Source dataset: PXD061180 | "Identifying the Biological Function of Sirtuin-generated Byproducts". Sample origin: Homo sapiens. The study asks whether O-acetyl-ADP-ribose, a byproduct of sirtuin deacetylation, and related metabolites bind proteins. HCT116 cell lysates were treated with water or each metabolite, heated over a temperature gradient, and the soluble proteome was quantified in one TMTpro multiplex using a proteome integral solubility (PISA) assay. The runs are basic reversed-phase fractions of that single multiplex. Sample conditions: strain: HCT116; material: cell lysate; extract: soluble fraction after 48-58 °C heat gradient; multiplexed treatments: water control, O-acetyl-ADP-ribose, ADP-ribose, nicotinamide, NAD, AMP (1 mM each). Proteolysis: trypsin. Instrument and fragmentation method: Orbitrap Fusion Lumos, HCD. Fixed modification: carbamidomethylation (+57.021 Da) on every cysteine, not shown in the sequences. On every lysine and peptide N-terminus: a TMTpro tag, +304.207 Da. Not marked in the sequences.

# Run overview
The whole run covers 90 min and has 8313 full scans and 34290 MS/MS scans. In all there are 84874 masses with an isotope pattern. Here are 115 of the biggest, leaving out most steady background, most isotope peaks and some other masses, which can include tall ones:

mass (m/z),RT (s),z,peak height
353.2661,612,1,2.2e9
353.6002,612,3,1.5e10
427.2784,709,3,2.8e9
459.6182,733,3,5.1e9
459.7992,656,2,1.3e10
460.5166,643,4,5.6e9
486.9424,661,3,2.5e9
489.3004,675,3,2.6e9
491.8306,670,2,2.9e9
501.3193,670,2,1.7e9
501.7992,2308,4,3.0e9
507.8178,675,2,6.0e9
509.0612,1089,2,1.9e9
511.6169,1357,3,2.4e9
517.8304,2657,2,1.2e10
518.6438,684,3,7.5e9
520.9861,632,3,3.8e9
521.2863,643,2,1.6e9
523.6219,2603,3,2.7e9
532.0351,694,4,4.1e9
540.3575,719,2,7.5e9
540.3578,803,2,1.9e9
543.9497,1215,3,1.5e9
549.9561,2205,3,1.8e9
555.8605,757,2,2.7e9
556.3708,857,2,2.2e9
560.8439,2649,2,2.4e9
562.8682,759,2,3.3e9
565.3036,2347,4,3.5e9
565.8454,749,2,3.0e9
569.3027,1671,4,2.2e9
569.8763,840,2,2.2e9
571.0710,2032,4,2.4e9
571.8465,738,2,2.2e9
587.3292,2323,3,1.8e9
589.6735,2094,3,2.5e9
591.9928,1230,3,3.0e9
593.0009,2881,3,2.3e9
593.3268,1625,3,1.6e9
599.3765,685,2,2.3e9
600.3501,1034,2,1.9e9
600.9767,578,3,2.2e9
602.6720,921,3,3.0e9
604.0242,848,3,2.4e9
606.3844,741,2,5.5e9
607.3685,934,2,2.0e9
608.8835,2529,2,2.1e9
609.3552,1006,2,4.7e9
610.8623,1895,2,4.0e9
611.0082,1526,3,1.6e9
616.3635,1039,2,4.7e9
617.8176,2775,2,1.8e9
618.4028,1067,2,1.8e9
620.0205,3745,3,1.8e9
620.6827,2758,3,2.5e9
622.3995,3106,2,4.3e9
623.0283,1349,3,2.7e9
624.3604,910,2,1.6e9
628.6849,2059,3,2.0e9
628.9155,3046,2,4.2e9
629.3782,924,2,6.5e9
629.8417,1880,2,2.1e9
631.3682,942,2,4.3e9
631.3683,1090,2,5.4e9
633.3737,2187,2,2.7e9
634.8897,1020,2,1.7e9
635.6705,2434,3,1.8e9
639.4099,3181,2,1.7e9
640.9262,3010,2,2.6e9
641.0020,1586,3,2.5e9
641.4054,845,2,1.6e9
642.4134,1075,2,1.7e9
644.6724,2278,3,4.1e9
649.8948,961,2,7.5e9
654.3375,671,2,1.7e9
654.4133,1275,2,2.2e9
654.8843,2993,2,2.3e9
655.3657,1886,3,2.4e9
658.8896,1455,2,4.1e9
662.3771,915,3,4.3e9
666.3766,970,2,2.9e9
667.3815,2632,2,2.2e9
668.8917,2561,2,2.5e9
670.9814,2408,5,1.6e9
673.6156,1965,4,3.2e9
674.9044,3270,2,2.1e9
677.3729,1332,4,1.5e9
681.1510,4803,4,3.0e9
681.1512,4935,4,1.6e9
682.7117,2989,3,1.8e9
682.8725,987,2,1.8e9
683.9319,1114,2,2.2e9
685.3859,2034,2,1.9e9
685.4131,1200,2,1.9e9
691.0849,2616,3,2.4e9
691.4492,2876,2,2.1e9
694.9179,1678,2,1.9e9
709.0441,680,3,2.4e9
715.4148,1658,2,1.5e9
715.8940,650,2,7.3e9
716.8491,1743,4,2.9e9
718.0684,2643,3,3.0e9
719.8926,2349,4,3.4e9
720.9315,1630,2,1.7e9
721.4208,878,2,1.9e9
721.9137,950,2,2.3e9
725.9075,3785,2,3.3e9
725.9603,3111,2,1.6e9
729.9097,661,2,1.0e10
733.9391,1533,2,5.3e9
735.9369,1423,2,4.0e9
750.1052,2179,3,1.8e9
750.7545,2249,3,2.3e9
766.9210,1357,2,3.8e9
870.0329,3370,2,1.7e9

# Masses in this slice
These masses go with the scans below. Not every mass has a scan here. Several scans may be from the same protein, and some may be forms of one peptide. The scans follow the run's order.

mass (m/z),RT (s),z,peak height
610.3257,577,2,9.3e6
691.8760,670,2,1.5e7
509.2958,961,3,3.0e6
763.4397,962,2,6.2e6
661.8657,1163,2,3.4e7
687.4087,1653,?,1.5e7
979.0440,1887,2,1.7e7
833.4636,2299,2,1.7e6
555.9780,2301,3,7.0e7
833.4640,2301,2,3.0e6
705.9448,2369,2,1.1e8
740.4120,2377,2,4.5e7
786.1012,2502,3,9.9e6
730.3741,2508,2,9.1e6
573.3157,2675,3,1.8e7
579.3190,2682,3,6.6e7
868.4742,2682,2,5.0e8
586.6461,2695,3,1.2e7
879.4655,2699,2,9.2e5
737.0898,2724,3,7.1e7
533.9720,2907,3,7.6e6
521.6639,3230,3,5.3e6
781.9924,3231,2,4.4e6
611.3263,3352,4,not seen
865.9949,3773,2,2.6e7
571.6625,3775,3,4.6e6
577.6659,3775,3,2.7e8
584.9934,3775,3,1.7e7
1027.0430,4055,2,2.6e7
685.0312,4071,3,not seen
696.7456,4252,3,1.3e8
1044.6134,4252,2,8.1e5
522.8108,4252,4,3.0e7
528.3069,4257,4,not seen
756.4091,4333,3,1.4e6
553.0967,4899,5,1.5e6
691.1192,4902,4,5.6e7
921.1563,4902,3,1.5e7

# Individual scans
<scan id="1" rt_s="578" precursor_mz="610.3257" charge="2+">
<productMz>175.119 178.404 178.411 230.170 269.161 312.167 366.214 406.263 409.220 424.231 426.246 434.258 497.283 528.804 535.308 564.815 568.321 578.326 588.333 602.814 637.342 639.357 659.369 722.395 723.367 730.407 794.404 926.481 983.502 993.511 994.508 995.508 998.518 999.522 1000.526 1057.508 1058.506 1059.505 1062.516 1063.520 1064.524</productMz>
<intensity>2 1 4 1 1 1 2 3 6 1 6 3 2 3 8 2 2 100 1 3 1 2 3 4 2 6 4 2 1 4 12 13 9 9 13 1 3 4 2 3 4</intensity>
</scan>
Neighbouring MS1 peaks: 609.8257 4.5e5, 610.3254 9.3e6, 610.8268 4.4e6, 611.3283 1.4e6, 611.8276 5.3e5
What it could be:
* EM[+15.9949]AAAPPGR, probability 0.90
Ion assignments: 175.12 [y1] | 312.17 [y3-NH3] | 406.26 [a1] | 409.22 [y4-NH3] | 426.25 [y4] | 434.26 [b1] | 497.28 [y5] | 568.32 [y6] | 578.33 [p-CH4SO(2+)] | 588.33 [b3-CH4SO] | 639.36 [y7] | 659.37 [b4-CH4SO] | 722.40 [y8-CH4SO] | 723.37 [b4] | 730.41 [b5-CH4SO] | 794.40 [b5]

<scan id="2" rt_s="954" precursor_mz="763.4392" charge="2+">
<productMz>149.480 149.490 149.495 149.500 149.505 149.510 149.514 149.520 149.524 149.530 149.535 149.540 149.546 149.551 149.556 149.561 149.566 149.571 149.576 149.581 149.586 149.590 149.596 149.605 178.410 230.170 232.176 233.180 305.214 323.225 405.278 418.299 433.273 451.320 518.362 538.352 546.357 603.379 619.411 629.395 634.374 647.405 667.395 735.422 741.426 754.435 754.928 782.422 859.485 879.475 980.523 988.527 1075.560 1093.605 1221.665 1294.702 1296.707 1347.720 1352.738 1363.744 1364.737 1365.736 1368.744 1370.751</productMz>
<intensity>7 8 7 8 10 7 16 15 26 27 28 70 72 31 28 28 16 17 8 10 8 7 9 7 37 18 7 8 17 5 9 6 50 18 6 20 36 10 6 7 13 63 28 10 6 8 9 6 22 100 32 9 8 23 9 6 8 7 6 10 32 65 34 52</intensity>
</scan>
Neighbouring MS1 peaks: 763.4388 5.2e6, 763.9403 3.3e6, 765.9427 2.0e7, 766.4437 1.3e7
What it could be:
* QLTPDESK, probability 0.99
Ion assignments: 305.21 [tag ion] | 405.28 [a1] | 433.27 [b1] | 451.32 [y1] | 518.36 [a2] | 538.35 [y2] | 546.36 [b2] | 619.41 [a3] | 629.40 [b3-H2O] | 647.41 [b3] | 667.40 [y3] | 754.44 [p-H2O(2+)] | 754.93 [p-NH3(2+)] | 782.42 [y4] | 859.49 [b5] | 879.48 [y5] | 980.52 [y6] | 988.53 [b6] | 1075.56 [b7] | 1093.61 [y7]

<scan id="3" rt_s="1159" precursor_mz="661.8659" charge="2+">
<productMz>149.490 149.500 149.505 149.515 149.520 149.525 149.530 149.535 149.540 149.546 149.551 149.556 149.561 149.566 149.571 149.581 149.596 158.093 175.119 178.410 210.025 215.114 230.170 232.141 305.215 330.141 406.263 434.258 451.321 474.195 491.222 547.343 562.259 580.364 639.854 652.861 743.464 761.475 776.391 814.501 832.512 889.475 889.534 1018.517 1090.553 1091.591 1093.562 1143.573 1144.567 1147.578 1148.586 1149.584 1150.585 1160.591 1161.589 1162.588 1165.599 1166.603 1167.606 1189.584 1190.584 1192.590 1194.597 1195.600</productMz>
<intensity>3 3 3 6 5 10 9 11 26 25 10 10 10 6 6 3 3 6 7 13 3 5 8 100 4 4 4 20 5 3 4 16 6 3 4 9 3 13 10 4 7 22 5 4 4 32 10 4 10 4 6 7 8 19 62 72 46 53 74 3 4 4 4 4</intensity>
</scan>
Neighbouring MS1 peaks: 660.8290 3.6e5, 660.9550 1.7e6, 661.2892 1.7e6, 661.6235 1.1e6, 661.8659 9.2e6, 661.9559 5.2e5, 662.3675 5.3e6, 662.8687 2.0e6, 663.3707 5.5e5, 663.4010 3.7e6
What it could be:
* ELLTAGSDGR, probability 0.99
Ion assignments: 158.09 [y1-NH3] | 175.12 [y1] | 215.11 [y2-NH3] | 232.14 [y2] | 305.22 [tag ion] | 330.14 [y3-NH3] | 406.26 [a1] | 434.26 [b1] | 474.20 [y5-NH3] | 491.22 [y5] | 547.34 [b2] | 562.26 [y6] | 652.86 [p-H2O(2+)] | 743.46 [b4-H2O] | 761.48 [b4] | 776.39 [y8] | 814.50 [b5-H2O] | 832.51 [b5] | 889.48 [y9] | 889.53 [b6] | 1091.59 [b8]

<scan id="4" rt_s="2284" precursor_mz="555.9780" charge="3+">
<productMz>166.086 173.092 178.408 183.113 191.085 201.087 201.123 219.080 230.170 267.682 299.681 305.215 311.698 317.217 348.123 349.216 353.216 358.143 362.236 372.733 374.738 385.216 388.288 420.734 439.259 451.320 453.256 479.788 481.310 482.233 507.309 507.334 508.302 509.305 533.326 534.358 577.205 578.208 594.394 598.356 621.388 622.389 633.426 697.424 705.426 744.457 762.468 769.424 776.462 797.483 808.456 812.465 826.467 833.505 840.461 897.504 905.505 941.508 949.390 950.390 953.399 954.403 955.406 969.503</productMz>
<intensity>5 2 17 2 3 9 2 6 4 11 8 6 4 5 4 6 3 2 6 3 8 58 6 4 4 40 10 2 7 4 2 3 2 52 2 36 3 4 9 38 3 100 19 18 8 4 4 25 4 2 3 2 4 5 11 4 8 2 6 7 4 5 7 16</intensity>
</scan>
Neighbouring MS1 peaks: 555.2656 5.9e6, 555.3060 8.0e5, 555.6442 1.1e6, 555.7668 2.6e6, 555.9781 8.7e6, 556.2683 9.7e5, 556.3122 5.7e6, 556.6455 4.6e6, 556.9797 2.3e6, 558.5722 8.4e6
What it could be:
* GFIM[+15.9949]AEVM[+15.9949]K, probability 0.99
Ion assignments: 173.09 [internal AE-CO] | 191.09 [internal M[+15.9949]A-CO] | 201.09 [internal AE] | 219.08 [internal M[+15.9949]A] | 267.68 [y2-CH4SO(2+)] | 299.68 [y2(2+)] | 305.22 [tag ion] | 317.22 [y3-CH4SO(2+)] | 348.12 [internal M[+15.9949]AE] | 349.22 [y3(2+)] | 362.24 [b1] | 451.32 [y1] | 481.31 [a2] | 509.31 [b2] | 534.36 [y2-CH4SO] | 594.39 [a3] | 598.36 [y2] | 622.39 [b3] | 633.43 [y3-CH4SO] | 697.42 [y3] | 705.43 [b4-CH4SO] | 762.47 [y4-CH4SO] | 769.42 [b4] | 776.46 [b5-CH4SO] | 808.46 [y4-H2O] | 812.47 [a5] | 826.47 [y4] | 833.51 [y5-CH4SO] | 840.46 [b5] | 897.50 [y5] | 905.51 [b6-CH4SO] | 941.51 [a6] | 969.50 [b6]

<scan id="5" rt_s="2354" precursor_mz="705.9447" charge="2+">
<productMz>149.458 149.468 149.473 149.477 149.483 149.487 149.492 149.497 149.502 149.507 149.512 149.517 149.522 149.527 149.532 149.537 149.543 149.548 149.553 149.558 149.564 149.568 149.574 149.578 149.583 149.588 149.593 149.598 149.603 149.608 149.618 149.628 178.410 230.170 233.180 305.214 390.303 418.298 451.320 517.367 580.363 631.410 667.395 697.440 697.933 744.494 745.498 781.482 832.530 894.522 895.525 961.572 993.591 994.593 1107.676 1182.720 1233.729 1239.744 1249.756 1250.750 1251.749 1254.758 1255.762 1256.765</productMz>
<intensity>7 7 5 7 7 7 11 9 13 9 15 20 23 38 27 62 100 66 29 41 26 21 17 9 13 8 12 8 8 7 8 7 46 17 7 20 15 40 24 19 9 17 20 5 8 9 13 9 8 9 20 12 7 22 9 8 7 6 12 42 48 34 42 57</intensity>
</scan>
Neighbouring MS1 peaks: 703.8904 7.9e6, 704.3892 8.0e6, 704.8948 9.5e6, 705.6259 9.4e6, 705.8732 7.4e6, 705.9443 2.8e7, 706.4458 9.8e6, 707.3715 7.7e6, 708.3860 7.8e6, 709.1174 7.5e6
What it could be:
* LVNLSEK, probability 0.75
Ion assignments: 305.21 [tag ion] | 390.30 [a1] | 418.30 [b1] | 451.32 [y1] | 517.37 [b2] | 580.36 [y2] | 631.41 [b3] | 667.40 [y3] | 744.49 [b4] | 894.52 [y5] | 993.59 [y6]

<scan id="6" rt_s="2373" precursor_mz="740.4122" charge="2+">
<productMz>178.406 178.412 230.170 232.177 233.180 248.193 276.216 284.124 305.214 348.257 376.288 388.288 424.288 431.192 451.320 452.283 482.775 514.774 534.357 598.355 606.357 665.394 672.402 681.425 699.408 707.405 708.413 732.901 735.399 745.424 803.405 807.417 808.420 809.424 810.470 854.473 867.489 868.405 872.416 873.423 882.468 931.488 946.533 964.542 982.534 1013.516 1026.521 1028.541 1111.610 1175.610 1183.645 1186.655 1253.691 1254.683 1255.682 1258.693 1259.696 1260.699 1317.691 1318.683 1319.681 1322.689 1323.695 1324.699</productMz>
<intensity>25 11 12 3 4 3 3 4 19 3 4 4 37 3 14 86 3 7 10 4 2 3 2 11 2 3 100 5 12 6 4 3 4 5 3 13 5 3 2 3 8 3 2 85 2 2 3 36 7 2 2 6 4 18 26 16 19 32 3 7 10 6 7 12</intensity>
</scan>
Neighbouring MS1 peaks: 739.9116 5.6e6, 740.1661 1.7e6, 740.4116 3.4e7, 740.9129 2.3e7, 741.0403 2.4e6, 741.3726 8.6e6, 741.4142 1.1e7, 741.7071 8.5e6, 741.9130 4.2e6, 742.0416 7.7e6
What it could be:
* FPGEFM[+15.9949]K, probability 0.99
Ion assignments: 284.12 [internal PGE] | 305.21 [tag ion] | 424.29 [a1] | 431.19 [internal PGEF] | 451.32 [y1] | 452.28 [b1] | 482.78 [y6-CH4SO(2+)] | 514.77 [y6(2+)] | 534.36 [y2-CH4SO] | 598.36 [y2] | 606.36 [b3] | 681.43 [y3-CH4SO] | 707.41 [a4] | 708.41 [p-CH4SO(2+)] | 735.40 [b4] | 745.42 [y3] | 810.47 [y4-CH4SO] | 854.47 [a5] | 867.49 [y5-CH4SO] | 882.47 [b5] | 931.49 [y5] | 964.54 [y6-CH4SO] | 1028.54 [y6]

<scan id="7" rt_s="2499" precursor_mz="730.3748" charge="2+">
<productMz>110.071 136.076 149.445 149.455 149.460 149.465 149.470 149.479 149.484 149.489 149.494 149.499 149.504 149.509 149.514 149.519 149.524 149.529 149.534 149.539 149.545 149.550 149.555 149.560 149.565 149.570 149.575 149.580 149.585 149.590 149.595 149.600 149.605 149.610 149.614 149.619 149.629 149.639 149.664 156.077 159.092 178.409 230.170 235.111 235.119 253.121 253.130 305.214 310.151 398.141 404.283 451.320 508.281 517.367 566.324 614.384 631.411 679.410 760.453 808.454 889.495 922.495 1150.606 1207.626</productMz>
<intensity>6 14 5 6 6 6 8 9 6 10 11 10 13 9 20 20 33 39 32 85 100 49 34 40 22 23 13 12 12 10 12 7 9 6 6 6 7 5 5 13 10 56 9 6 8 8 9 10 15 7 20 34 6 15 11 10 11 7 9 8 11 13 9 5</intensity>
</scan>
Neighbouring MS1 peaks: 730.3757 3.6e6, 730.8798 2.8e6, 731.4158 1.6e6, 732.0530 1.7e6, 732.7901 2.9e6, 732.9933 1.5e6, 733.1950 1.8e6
What it could be:
* FNIENIDGPH, probability 0.80
Ion assignments: 110.07 [immonium H] | 156.08 [y1] | 235.12 [y2-H2O] | 253.13 [y2] | 305.21 [tag ion] | 310.15 [y3] | 566.32 [b2] | 679.41 [b3] | 808.45 [b4] | 922.50 [b5] | 1150.61 [b7] | 1207.63 [b8]

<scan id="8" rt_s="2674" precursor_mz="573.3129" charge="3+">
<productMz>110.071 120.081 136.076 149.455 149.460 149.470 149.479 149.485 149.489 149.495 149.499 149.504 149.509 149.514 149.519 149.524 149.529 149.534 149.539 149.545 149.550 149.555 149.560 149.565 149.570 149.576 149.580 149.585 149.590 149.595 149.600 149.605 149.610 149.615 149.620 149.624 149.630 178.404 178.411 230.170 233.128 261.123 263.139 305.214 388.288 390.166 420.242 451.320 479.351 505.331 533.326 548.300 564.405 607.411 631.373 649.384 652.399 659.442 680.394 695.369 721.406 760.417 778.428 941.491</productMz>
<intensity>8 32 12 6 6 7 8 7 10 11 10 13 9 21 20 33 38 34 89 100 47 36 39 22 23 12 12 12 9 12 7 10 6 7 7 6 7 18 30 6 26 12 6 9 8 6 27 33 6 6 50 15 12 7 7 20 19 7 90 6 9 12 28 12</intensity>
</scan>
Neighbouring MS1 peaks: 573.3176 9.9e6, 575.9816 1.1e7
What it could be:
* DLFPYEES[-18.0106]K, probability 0.50
* DLFPYEE[-18.0106]SK, probability 0.40
These differ only in where the modification sits.
Ion assignments (top candidate): 120.08 [immonium F] | 136.08 [immonium Y] | 305.21 [tag ion] | 390.17 [internal PYE] | 420.24 [b1] | 451.32 [y1] | 505.33 [a2] | 533.33 [b2] | 631.37 [y3-H2O] | 649.38 [y3] | 652.40 [a3] | 680.39 [b3] | 760.42 [y4-H2O] | 778.43 [y4] | 941.49 [y5]

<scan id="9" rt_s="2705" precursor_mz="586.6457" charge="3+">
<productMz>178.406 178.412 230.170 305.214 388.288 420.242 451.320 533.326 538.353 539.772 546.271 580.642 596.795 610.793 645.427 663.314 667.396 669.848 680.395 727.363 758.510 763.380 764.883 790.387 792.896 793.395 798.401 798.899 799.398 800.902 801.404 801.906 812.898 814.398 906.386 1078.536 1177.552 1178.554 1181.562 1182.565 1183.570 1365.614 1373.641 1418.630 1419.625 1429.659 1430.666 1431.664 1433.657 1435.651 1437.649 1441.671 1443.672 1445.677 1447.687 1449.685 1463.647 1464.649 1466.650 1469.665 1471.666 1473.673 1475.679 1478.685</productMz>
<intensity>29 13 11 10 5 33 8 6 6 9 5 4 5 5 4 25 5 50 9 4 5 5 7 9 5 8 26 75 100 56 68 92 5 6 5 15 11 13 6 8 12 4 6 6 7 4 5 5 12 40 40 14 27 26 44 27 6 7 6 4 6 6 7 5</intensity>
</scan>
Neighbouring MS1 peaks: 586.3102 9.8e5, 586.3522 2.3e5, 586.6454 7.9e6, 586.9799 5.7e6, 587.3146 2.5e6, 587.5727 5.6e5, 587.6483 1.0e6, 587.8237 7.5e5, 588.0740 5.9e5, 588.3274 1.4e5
What it could be:
* DLFPYEESK and a sodium ion in place of a proton (+21.982 Da), position not fixed by the fragments, probability 0.90
Ion assignments: 305.21 [tag ion] | 420.24 [b1] | 451.32 [y1] | 533.33 [b2] | 538.35 [y2] | 539.77 [y6(2+)] | 580.64 [p-H2O(3+)] | 667.40 [y3] | 669.85 [y8(2+)] | 680.40 [b3] | 1078.54 [y6]

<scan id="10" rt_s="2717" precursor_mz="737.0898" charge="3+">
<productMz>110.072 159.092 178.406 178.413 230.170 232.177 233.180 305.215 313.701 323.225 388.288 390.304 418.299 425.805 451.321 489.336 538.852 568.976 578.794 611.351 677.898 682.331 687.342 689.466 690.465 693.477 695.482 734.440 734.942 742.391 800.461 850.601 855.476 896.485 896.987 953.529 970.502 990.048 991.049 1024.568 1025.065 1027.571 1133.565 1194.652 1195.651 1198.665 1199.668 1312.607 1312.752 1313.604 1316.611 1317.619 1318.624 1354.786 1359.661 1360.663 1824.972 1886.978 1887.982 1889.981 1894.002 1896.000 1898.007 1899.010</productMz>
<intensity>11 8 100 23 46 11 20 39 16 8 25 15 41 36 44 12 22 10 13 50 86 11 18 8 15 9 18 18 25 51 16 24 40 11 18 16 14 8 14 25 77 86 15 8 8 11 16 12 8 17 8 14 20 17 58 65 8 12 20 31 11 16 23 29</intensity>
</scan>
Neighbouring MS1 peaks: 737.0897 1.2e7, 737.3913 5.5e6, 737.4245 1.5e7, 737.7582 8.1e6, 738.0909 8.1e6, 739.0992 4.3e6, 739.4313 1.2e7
What it could be:
* LKPEYDIMCK, probability 0.99
Ion assignments: 305.22 [tag ion] | 390.30 [a1] | 418.30 [b1] | 425.81 [b2(2+)] | 451.32 [y1] | 538.85 [b4(2+)] | 611.35 [y2] | 677.90 [b6(2+)] | 734.44 [b7(2+)] | 734.94 [b7(2+) 13C] | 742.39 [y3] | 850.60 [b2] | 855.48 [y4] | 896.49 [y9(2+)] | 896.99 [y9(2+) 13C] | 970.50 [y5] | 1133.57 [y6] | 1354.79 [b6] | 1359.66 [y8] | 1360.66 [y8 13C]

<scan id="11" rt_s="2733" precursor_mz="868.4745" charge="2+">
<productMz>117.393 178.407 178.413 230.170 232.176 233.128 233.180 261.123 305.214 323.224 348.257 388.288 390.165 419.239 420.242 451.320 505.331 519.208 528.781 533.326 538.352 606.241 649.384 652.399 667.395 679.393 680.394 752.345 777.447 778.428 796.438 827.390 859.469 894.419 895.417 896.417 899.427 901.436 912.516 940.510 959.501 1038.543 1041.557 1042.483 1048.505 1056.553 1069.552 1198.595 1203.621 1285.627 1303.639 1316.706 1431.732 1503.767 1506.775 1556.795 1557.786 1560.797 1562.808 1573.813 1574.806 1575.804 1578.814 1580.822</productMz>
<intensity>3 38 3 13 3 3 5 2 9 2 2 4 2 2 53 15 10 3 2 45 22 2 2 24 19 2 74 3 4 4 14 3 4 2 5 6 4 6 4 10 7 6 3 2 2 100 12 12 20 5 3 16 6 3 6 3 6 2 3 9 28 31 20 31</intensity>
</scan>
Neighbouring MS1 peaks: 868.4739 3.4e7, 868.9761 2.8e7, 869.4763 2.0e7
Relative to scan 9, the neutral mass is about 21.98 Da lighter. Recurring here: that scan's b1, b2, b3, y1, y2 and y3. Moved by the same mass, divided by the ion's charge: scan 9's y6 to 1056.55, y6(2+) to 528.78.
What it could be:
* DLFPYEESK, probability 0.99
Ion assignments: 233.13 [internal PY-CO] | 261.12 [internal PY] | 305.21 [tag ion] | 390.17 [internal PYE] | 420.24 [b1] | 451.32 [y1] | 505.33 [a2] | 519.21 [internal PYEE] | 528.78 [y6(2+)] | 533.33 [b2] | 538.35 [y2] | 606.24 [internal PYEES] | 649.38 [y3-H2O] | 652.40 [a3] | 667.40 [y3] | 680.39 [b3] | 777.45 [b4] | 778.43 [y4-H2O] | 796.44 [y4] | 859.47 [p-H2O(2+)] | 912.52 [a5] | 940.51 [b5] | 959.50 [y5] | 1038.54 [y6-H2O] | 1041.56 [a6] | 1056.55 [y6] | 1069.55 [b6] | 1198.60 [b7] | 1203.62 [y7] | 1285.63 [b8] | 1316.71 [y8]

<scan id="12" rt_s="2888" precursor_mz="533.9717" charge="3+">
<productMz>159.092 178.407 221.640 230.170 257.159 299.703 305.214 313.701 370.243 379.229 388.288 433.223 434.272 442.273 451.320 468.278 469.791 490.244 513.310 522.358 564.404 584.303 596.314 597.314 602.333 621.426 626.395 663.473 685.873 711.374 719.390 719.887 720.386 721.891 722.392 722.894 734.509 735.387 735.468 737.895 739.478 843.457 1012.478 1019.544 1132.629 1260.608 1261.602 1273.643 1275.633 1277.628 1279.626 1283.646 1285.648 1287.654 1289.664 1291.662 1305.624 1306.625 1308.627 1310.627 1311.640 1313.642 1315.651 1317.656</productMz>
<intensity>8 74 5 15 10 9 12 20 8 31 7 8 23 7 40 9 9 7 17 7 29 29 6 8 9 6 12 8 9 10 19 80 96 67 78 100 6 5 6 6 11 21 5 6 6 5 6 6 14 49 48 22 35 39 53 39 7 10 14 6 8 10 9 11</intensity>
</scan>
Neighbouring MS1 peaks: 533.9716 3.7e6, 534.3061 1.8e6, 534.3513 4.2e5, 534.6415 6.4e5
What it could be:
* YIFDNVAK, carrying a sodium ion in place of a proton (+21.982 Da) at an undetermined site, probability 0.40
Ion assignments: 305.21 [tag ion] | 451.32 [y1] | 468.28 [b1] | 522.36 [y2] | 621.43 [y3] | 735.47 [y4] | 1019.54 [y6] | 1132.63 [y7]

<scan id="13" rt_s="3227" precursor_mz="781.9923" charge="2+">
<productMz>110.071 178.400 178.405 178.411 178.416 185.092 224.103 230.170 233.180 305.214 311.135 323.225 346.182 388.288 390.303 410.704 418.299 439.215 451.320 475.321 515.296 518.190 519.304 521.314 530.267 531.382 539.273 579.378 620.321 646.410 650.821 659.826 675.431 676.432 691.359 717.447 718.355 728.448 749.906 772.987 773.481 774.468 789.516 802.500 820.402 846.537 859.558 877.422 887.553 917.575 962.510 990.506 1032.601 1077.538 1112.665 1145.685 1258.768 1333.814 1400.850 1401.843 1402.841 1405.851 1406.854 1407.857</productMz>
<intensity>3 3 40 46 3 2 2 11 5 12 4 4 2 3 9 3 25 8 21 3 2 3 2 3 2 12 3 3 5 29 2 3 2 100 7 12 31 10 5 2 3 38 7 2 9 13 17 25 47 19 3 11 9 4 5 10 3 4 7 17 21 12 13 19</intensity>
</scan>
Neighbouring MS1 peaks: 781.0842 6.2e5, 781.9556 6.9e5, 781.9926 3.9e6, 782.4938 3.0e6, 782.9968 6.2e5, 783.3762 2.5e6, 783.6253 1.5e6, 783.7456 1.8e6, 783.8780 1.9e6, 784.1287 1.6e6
What it could be:
* LLDAGLPQK, probability 0.99
Ion assignments: 305.21 [tag ion] | 390.30 [a1] | 418.30 [b1] | 451.32 [y1] | 531.38 [b2] | 579.38 [y2] | 646.41 [b3] | 676.43 [y3] | 717.45 [b4] | 772.99 [p-H2O(2+)] | 773.48 [p-NH3(2+)] | 774.47 [b5] | 789.52 [y4] | 846.54 [y5] | 859.56 [a6] | 887.55 [b6] | 917.58 [y6] | 1032.60 [y7] | 1112.67 [b8] | 1145.69 [y8]

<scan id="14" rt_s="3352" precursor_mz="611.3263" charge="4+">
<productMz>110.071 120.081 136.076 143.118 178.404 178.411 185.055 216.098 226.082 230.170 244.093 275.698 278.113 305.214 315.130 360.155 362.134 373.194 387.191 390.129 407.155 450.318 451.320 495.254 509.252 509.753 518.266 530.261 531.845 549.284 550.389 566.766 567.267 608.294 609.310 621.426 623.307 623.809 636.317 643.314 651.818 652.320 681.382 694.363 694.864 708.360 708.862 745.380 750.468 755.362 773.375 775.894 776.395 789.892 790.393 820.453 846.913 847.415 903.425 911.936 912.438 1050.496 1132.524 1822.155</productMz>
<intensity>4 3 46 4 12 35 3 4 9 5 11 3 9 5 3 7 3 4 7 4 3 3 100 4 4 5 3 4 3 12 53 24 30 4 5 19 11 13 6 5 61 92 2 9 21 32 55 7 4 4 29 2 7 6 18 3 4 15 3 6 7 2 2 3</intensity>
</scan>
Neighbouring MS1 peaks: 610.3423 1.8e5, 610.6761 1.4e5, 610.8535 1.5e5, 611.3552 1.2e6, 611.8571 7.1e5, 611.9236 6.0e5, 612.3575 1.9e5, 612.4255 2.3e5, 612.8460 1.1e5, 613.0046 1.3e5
What it could be:
* EDSHPFDLGLYNEAVK, probability 0.99
Ion assignments: 110.07 [immonium H] | 120.08 [immonium F] | 136.08 [immonium Y] | 216.10 [internal NE-CO] | 226.08 [internal NE-H2O] | 244.09 [internal NE] | 275.70 [y2(2+)] | 278.11 [internal YN] | 305.21 [tag ion] | 315.13 [internal NEA] | 360.16 [internal PFD] | 387.19 [b4(2+)] | 407.16 [internal YNE] | 451.32 [y1] | 509.25 [b6(2+)] | 509.75 [b6(2+) 13C] | 530.26 [internal PFDLG] | 549.28 [b2] | 550.39 [y2] | 566.77 [b7(2+)] | 567.27 [b7(2+) 13C] | 621.43 [y3] | 623.31 [b8(2+)] | 623.81 [b8(2+) 13C] | 636.32 [b3] | 651.82 [b9(2+)] | 652.32 [b9(2+) 13C] | 708.36 [b10(2+)] | 745.38 [a4] | 750.47 [y4] | 755.36 [b4-H2O] | 773.38 [b4] | 789.89 [b11(2+)] | 846.91 [b12(2+)] | 1132.52 [b7]

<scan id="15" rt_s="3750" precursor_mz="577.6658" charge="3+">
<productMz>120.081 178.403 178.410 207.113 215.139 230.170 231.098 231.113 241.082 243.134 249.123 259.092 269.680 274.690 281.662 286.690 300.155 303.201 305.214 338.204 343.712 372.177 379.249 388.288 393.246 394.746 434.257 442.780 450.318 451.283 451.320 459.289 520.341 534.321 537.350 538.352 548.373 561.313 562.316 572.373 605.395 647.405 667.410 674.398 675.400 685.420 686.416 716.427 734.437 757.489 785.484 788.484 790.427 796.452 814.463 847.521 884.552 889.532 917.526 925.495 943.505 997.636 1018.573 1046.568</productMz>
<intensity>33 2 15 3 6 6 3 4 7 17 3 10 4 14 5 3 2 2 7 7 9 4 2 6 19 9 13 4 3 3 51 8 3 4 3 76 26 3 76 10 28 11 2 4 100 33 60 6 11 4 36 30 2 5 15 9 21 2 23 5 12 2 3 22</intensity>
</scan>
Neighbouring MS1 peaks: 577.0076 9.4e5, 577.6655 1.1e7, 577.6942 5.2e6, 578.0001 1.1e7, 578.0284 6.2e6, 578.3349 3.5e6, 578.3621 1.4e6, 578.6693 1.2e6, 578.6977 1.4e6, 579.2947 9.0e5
What it could be:
* EQILEEFSK, probability 0.99
Ion assignments: 120.08 [immonium F] | 215.14 [internal LE-CO] | 231.10 [internal EE-CO] | 241.08 [internal EE-H2O] | 243.13 [internal LE] | 259.09 [internal EE] | 269.68 [y2(2+)] | 305.21 [tag ion] | 372.18 [internal LEE] | 434.26 [b1] | 451.32 [y1] | 520.34 [y2-H2O] | 534.32 [a2] | 538.35 [y2] | 562.32 [b2] | 647.41 [a3] | 667.41 [y3-H2O] | 675.40 [b3] | 685.42 [y3] | 788.48 [b4] | 796.45 [y4-H2O] | 814.46 [y4] | 889.53 [a5] | 917.53 [b5] | 925.50 [y5-H2O] | 943.51 [y5] | 1018.57 [a6] | 1046.57 [b6]

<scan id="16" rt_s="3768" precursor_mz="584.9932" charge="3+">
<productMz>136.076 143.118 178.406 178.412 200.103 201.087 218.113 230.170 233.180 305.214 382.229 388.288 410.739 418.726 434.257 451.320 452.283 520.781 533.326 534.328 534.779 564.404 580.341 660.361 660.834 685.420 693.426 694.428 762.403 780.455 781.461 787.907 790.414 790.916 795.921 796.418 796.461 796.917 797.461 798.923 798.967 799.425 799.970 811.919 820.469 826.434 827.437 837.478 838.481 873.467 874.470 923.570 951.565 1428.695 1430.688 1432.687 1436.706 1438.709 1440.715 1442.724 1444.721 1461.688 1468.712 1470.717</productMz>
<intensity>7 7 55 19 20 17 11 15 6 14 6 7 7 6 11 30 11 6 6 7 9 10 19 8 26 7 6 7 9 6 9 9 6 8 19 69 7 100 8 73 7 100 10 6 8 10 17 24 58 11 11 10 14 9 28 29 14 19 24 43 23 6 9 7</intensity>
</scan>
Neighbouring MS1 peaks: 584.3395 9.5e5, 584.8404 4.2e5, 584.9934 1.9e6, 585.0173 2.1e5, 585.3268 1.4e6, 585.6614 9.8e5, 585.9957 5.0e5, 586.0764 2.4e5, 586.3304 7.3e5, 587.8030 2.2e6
What it could be: no reliable match

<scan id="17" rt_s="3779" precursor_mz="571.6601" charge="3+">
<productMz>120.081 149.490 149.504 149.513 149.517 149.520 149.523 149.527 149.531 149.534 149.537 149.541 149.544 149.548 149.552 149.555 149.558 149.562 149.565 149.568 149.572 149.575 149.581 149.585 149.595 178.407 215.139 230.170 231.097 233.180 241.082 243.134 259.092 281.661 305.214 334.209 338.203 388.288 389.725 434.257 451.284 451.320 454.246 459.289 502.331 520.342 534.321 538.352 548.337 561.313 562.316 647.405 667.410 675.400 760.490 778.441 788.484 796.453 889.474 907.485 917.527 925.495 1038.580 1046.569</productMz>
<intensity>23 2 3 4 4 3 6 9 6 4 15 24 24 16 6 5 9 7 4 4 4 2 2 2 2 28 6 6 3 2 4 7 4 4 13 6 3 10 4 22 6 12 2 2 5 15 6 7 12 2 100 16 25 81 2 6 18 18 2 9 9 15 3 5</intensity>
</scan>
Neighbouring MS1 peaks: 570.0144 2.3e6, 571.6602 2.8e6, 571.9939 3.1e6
Compared with scan 15, this peptide measures about 18.02 Da lighter. The peaks in common include scan 15's b1, b2, b3, b4, b5, b6 and y1. Moved by the same mass: that scan's y2 to 520.34, y3 to 667.41, y4 to 796.45, y5 to 925.50.
What it could be:
* EQILEEFS[-18.0106]K, probability 0.90
Ion assignments: 120.08 [immonium F] | 215.14 [internal LE-CO] | 231.10 [internal EE-CO] | 241.08 [internal EE-H2O] | 243.13 [internal LE] | 259.09 [internal EE] | 305.21 [tag ion] | 334.21 [y3(2+)] | 389.73 [y4-H2O(2+)] | 434.26 [b1] | 451.32 [y1] | 454.25 [y5-H2O(2+)] | 502.33 [y2-H2O] | 520.34 [y2] | 534.32 [a2] | 562.32 [b2] | 647.41 [a3] | 667.41 [y3] | 675.40 [b3] | 760.49 [a4] | 778.44 [y4-H2O] | 788.48 [b4] | 796.45 [y4] | 907.49 [y5-H2O] | 917.53 [b5] | 925.50 [y5] | 1038.58 [y6] | 1046.57 [b6]

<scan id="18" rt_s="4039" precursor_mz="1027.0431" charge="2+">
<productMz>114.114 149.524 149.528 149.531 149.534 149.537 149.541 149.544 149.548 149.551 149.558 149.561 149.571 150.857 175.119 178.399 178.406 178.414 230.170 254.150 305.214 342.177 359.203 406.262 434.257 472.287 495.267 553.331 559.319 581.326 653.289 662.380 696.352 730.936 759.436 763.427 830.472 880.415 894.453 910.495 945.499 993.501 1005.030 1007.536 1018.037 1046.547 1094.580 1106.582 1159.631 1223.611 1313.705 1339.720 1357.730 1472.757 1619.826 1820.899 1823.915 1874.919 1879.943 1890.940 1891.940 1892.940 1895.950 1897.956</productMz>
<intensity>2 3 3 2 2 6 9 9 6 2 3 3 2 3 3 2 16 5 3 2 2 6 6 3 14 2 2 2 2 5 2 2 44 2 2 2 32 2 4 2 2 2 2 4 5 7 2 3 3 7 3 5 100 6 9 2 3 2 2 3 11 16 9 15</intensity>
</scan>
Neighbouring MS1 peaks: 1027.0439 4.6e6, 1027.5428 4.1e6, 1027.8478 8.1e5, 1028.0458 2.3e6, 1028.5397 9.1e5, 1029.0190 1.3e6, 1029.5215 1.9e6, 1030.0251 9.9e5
What it could be:
* EFDPTITDASLSLPSR, probability 0.99
Ion assignments: 175.12 [y1] | 305.21 [tag ion] | 342.18 [y3-NH3] | 359.20 [y3] | 406.26 [a1] | 434.26 [b1] | 472.29 [y4] | 553.33 [a2] | 559.32 [y5] | 581.33 [b2] | 696.35 [b3] | 759.44 [y7] | 830.47 [y8] | 894.45 [b5] | 945.50 [y9] | 1007.54 [b6] | 1018.04 [p-H2O(2+)] | 1046.55 [y10] | 1159.63 [y11] | 1223.61 [b8] | 1339.72 [y13-H2O] | 1357.73 [y13] | 1472.76 [y14] | 1619.83 [y15]

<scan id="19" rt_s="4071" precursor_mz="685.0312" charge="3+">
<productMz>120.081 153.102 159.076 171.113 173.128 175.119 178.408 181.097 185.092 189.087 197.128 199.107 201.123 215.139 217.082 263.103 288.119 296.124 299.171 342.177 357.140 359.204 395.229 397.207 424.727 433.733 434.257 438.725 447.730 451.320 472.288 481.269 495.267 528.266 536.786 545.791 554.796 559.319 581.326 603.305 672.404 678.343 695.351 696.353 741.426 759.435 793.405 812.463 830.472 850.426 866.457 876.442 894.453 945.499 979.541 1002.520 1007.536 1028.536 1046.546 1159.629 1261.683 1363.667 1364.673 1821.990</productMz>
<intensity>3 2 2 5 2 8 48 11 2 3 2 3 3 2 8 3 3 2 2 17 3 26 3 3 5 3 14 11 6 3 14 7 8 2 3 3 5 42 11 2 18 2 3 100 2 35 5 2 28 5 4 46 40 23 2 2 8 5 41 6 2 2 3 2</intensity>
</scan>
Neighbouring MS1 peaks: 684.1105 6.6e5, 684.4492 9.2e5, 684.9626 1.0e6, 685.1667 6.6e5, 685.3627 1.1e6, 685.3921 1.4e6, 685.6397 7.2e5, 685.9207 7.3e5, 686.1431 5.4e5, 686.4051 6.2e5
Same neutral mass as scan 18, in a different charge state. Recurring here: that scan's y3, y4, y5, y7, y8, y9, y10 and y11.
What it could be:
* EFDPTITDASLSLPSR, probability 0.99
Ion assignments: 120.08 [immonium F] | 159.08 [internal AS] | 171.11 [internal PT-CO] | 173.13 [internal SL-CO] | 175.12 [y1] | 181.10 [internal PT-H2O] | 185.09 [internal PS] | 189.09 [internal TD-CO] | 197.13 [internal TI-H2O] | 199.11 [internal PT] | 201.12 [internal SL] | 215.14 [internal TI] | 217.08 [internal TD] | 263.10 [internal FD] | 288.12 [internal TDA] | 342.18 [y3-NH3] | 359.20 [y3] | 434.26 [b1] | 472.29 [y4] | 528.27 [internal PTITD] | 559.32 [y5] | 581.33 [b2] | 672.40 [y6] | 678.34 [b3-H2O] | 696.35 [b3] | 741.43 [y7-H2O] | 759.44 [y7] | 793.41 [b4] | 812.46 [y8-H2O] | 830.47 [y8] | 866.46 [a5] | 876.44 [b5-H2O] | 894.45 [b5] | 945.50 [y9] | 979.54 [a6] | 1007.54 [b6] | 1028.54 [y10-H2O] | 1046.55 [y10] | 1159.63 [y11] | 1363.67 [b10-H2O] | 1364.67 [b10-H2O 13C]

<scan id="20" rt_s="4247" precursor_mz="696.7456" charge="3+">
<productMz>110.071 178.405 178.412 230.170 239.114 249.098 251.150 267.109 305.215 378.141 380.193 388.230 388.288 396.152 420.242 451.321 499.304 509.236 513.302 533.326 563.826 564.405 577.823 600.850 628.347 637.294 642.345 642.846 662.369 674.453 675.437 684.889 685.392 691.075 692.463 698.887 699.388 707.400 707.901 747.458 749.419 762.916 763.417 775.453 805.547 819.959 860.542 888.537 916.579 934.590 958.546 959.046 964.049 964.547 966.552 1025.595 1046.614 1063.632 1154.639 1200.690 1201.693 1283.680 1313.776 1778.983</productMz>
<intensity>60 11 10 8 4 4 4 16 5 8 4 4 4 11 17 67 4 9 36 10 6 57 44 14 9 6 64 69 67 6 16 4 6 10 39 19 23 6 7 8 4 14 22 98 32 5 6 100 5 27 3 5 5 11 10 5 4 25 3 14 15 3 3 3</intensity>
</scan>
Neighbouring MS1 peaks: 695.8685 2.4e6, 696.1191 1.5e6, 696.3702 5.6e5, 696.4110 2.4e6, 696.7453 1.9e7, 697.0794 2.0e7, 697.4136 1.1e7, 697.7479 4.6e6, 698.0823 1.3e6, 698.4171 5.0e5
What it could be:
* DIEIIHEELQLK, probability 0.99
Ion assignments: 110.07 [immonium H] | 239.11 [internal HE-CO] | 249.10 [internal HE-H2O] | 251.15 [internal IH] | 267.11 [internal HE] | 305.22 [tag ion] | 378.14 [internal HEE-H2O] | 380.19 [internal IHE] | 396.15 [internal HEE] | 420.24 [b1] | 451.32 [y1] | 509.24 [internal IHEE] | 513.30 [b6(2+)] | 533.33 [b2] | 564.41 [y2] | 577.82 [b7(2+)] | 600.85 [y7(2+)] | 642.35 [b8(2+)] | 642.85 [b8(2+) 13C] | 662.37 [b3] | 674.45 [y3-H2O] | 675.44 [y3-NH3] | 691.08 [p-NH3(3+)] | 692.46 [y3] | 698.89 [b9(2+)] | 699.39 [b9(2+) 13C] | 747.46 [a4] | 762.92 [b10(2+)] | 763.42 [b10(2+) 13C] | 775.45 [b4] | 805.55 [y4] | 860.54 [a5] | 888.54 [b5] | 916.58 [y5-H2O] | 934.59 [y5] | 1025.60 [b6] | 1046.61 [y6-NH3] | 1063.63 [y6] | 1154.64 [b7] | 1200.69 [y7] | 1201.69 [y7 13C] | 1283.68 [b8] | 1313.78 [y8]

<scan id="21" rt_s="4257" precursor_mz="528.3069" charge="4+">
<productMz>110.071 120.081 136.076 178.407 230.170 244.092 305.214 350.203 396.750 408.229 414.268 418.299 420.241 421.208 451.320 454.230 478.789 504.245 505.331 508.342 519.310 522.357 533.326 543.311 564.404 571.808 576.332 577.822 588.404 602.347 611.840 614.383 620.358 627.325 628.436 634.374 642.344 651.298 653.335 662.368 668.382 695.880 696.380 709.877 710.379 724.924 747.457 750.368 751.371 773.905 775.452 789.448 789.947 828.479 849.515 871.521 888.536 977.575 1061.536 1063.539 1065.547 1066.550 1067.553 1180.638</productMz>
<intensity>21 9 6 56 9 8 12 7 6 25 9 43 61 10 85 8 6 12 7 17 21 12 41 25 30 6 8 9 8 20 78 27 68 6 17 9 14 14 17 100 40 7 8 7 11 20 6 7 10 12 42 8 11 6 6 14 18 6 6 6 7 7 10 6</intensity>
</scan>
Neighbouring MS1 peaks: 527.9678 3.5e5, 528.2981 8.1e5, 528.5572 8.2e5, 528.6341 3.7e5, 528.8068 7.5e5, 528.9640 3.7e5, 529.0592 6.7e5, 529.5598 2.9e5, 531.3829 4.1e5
What it could be: not identified

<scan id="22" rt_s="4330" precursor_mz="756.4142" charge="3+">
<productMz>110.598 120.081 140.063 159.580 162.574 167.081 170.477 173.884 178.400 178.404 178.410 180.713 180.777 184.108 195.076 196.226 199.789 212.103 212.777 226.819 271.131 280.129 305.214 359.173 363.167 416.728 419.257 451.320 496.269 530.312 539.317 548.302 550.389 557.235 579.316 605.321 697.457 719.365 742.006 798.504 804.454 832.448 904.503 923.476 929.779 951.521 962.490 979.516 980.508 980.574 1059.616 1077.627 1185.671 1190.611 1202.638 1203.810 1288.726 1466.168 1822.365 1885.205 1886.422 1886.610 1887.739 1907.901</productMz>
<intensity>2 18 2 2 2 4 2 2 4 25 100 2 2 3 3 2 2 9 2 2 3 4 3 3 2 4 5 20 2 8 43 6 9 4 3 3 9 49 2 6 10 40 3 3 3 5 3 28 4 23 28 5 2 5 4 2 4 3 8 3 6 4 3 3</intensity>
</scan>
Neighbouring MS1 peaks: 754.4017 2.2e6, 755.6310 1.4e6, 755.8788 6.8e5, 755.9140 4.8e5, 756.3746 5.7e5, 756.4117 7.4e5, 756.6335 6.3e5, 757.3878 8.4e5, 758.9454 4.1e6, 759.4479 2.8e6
What it could be:
* NEGNIFPNPE[-18.0106]ATFVK, probability 0.85
Ion assignments: 120.08 [immonium F] | 184.11 [internal PN-CO] | 212.10 [internal PN] | 280.13 [internal PE[-18.0106]A] | 305.21 [tag ion] | 359.17 [internal FPN] | 419.26 [b1] | 451.32 [y1] | 530.31 [y7-H2O(2+)] | 539.32 [y7(2+)] | 548.30 [b2] | 550.39 [y2] | 605.32 [b3] | 697.46 [y3] | 719.37 [b4] | 798.50 [y4] | 804.45 [a5] | 832.45 [b5] | 951.52 [a6] | 962.49 [b6-NH3] | 979.52 [b6] | 980.57 [y6] | 1059.62 [y7-H2O] | 1077.63 [y7] | 1190.61 [b8] | 1288.73 [y9]

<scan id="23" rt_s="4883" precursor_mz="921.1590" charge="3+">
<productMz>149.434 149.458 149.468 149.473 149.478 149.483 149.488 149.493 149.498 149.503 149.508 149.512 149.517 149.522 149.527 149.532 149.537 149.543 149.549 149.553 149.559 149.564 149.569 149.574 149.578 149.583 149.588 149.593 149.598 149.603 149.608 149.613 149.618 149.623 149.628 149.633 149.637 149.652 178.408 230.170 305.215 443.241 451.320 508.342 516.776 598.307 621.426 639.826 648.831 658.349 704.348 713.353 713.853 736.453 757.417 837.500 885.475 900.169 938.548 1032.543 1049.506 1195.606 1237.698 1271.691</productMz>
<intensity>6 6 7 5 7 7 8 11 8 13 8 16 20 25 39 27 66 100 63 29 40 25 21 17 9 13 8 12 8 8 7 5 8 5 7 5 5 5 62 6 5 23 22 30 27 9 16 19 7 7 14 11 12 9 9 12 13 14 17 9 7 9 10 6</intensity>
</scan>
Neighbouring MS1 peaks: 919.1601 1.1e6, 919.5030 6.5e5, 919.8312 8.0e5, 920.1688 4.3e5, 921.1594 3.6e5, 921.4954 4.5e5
What it could be:
* HTDVQFYTEVGEITTDLGK, probability 0.99
Ion assignments: 305.22 [tag ion] | 443.24 [b5(2+)] | 451.32 [y1] | 508.34 [y2] | 516.78 [b6(2+)] | 598.31 [b7(2+)] | 621.43 [y3] | 639.83 [b8-H2O(2+)] | 648.83 [b8(2+)] | 658.35 [b3] | 704.35 [b9-H2O(2+)] | 713.35 [b9(2+)] | 713.85 [b9(2+) 13C] | 736.45 [y4] | 757.42 [b4] | 837.50 [y5] | 885.48 [b5] | 938.55 [y6] | 1032.54 [b6] | 1195.61 [b7] | 1237.70 [y9]

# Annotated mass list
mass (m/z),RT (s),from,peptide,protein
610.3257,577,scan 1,EM[+15.9949]AAAPPGR,NOPCHAP1
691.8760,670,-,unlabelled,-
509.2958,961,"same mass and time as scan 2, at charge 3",QLTPDESK,RCN1
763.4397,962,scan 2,QLTPDESK,RCN1
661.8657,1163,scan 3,ELLTAGSDGR,NOPCHAP1
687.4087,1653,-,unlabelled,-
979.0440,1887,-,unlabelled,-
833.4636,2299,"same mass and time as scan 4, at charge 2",GFIM[+15.9949]AEVM[+15.9949]K,OLA1
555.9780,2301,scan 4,GFIM[+15.9949]AEVM[+15.9949]K,OLA1
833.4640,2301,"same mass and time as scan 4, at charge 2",GFIM[+15.9949]AEVM[+15.9949]K,OLA1
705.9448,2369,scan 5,LVNLSEK (uncertain),"OLA1, if the peptide is right"
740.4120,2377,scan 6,FPGEFM[+15.9949]K,SUPT16H
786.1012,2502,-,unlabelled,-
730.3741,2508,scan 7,FNIENIDGPH (uncertain),"NOPCHAP1, if the peptide is right"
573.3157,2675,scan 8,DLFPYEES[-18.0106]K (site uncertain),HDGF
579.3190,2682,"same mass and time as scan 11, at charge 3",DLFPYEESK,HDGF
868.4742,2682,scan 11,DLFPYEESK,HDGF
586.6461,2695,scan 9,DLFPYEESK + a sodium ion in place of a proton (+21.982 Da) (site open),HDGF
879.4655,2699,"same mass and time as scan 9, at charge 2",DLFPYEESK + a sodium ion in place of a proton (+21.982 Da) (site open),HDGF
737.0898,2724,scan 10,LKPEYDIMCK,OLA1
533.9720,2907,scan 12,YIFDNVAK with a sodium ion in place of a proton (+21.982 Da); the site is not settled (only a guess),"RCN1, if the peptide is right"
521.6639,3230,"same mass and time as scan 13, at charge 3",LLDAGLPQK,SYNCRIP
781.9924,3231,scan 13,LLDAGLPQK,SYNCRIP
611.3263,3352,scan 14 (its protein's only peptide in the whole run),EDSHPFDLGLYNEAVK,RPA3 (rests on one peptide)
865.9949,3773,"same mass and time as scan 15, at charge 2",EQILEEFSK,SYNCRIP
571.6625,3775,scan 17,EQILEEFS[-18.0106]K,SYNCRIP
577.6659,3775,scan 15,EQILEEFSK,SYNCRIP
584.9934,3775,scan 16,unlabelled,-
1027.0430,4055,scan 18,EFDPTITDASLSLPSR,CALD1
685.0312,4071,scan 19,EFDPTITDASLSLPSR,CALD1
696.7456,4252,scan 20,DIEIIHEELQLK,OLA1
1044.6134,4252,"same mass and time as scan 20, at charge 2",DIEIIHEELQLK,OLA1
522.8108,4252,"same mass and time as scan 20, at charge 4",DIEIIHEELQLK,OLA1
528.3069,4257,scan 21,unlabelled,-
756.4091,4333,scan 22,NEGNIFPNPE[-18.0106]ATFVK,SUPT16H
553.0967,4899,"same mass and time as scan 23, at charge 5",HTDVQFYTEVGEITTDLGK,SUPT16H
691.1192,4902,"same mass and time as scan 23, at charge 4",HTDVQFYTEVGEITTDLGK,SUPT16H
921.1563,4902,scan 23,HTDVQFYTEVGEITTDLGK,SUPT16H

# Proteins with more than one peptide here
- Scans 1 and 3: 2 peptides of NOP protein chaperone 1 (NOPCHAP1, Q8N5I9). These scans cover residues 28-37 and 89-97 of its 185 residues. Scan 7 may belong here too.
- Scans 4, 10 and 20: 3 peptides of Obg-like ATPase 1 (OLA1, Q9NTK5). These scans cover residues 144-155, 179-188 and 341-349 of its 396 residues. Scan 5 may belong here too.
- Scans 6, 22 and 23: 3 peptides of FACT complex subunit SPT16 (SUPT16H, Q9Y5B9). These scans cover residues 142-148, 582-596 and 735-753 of its 1047 residues.
- Scans 13, 15 and 17: 2 peptides of Heterogeneous nuclear ribonucleoprotein Q (SYNCRIP, O60506). These scans cover residues 30-38 and 257-265 of its 623 residues.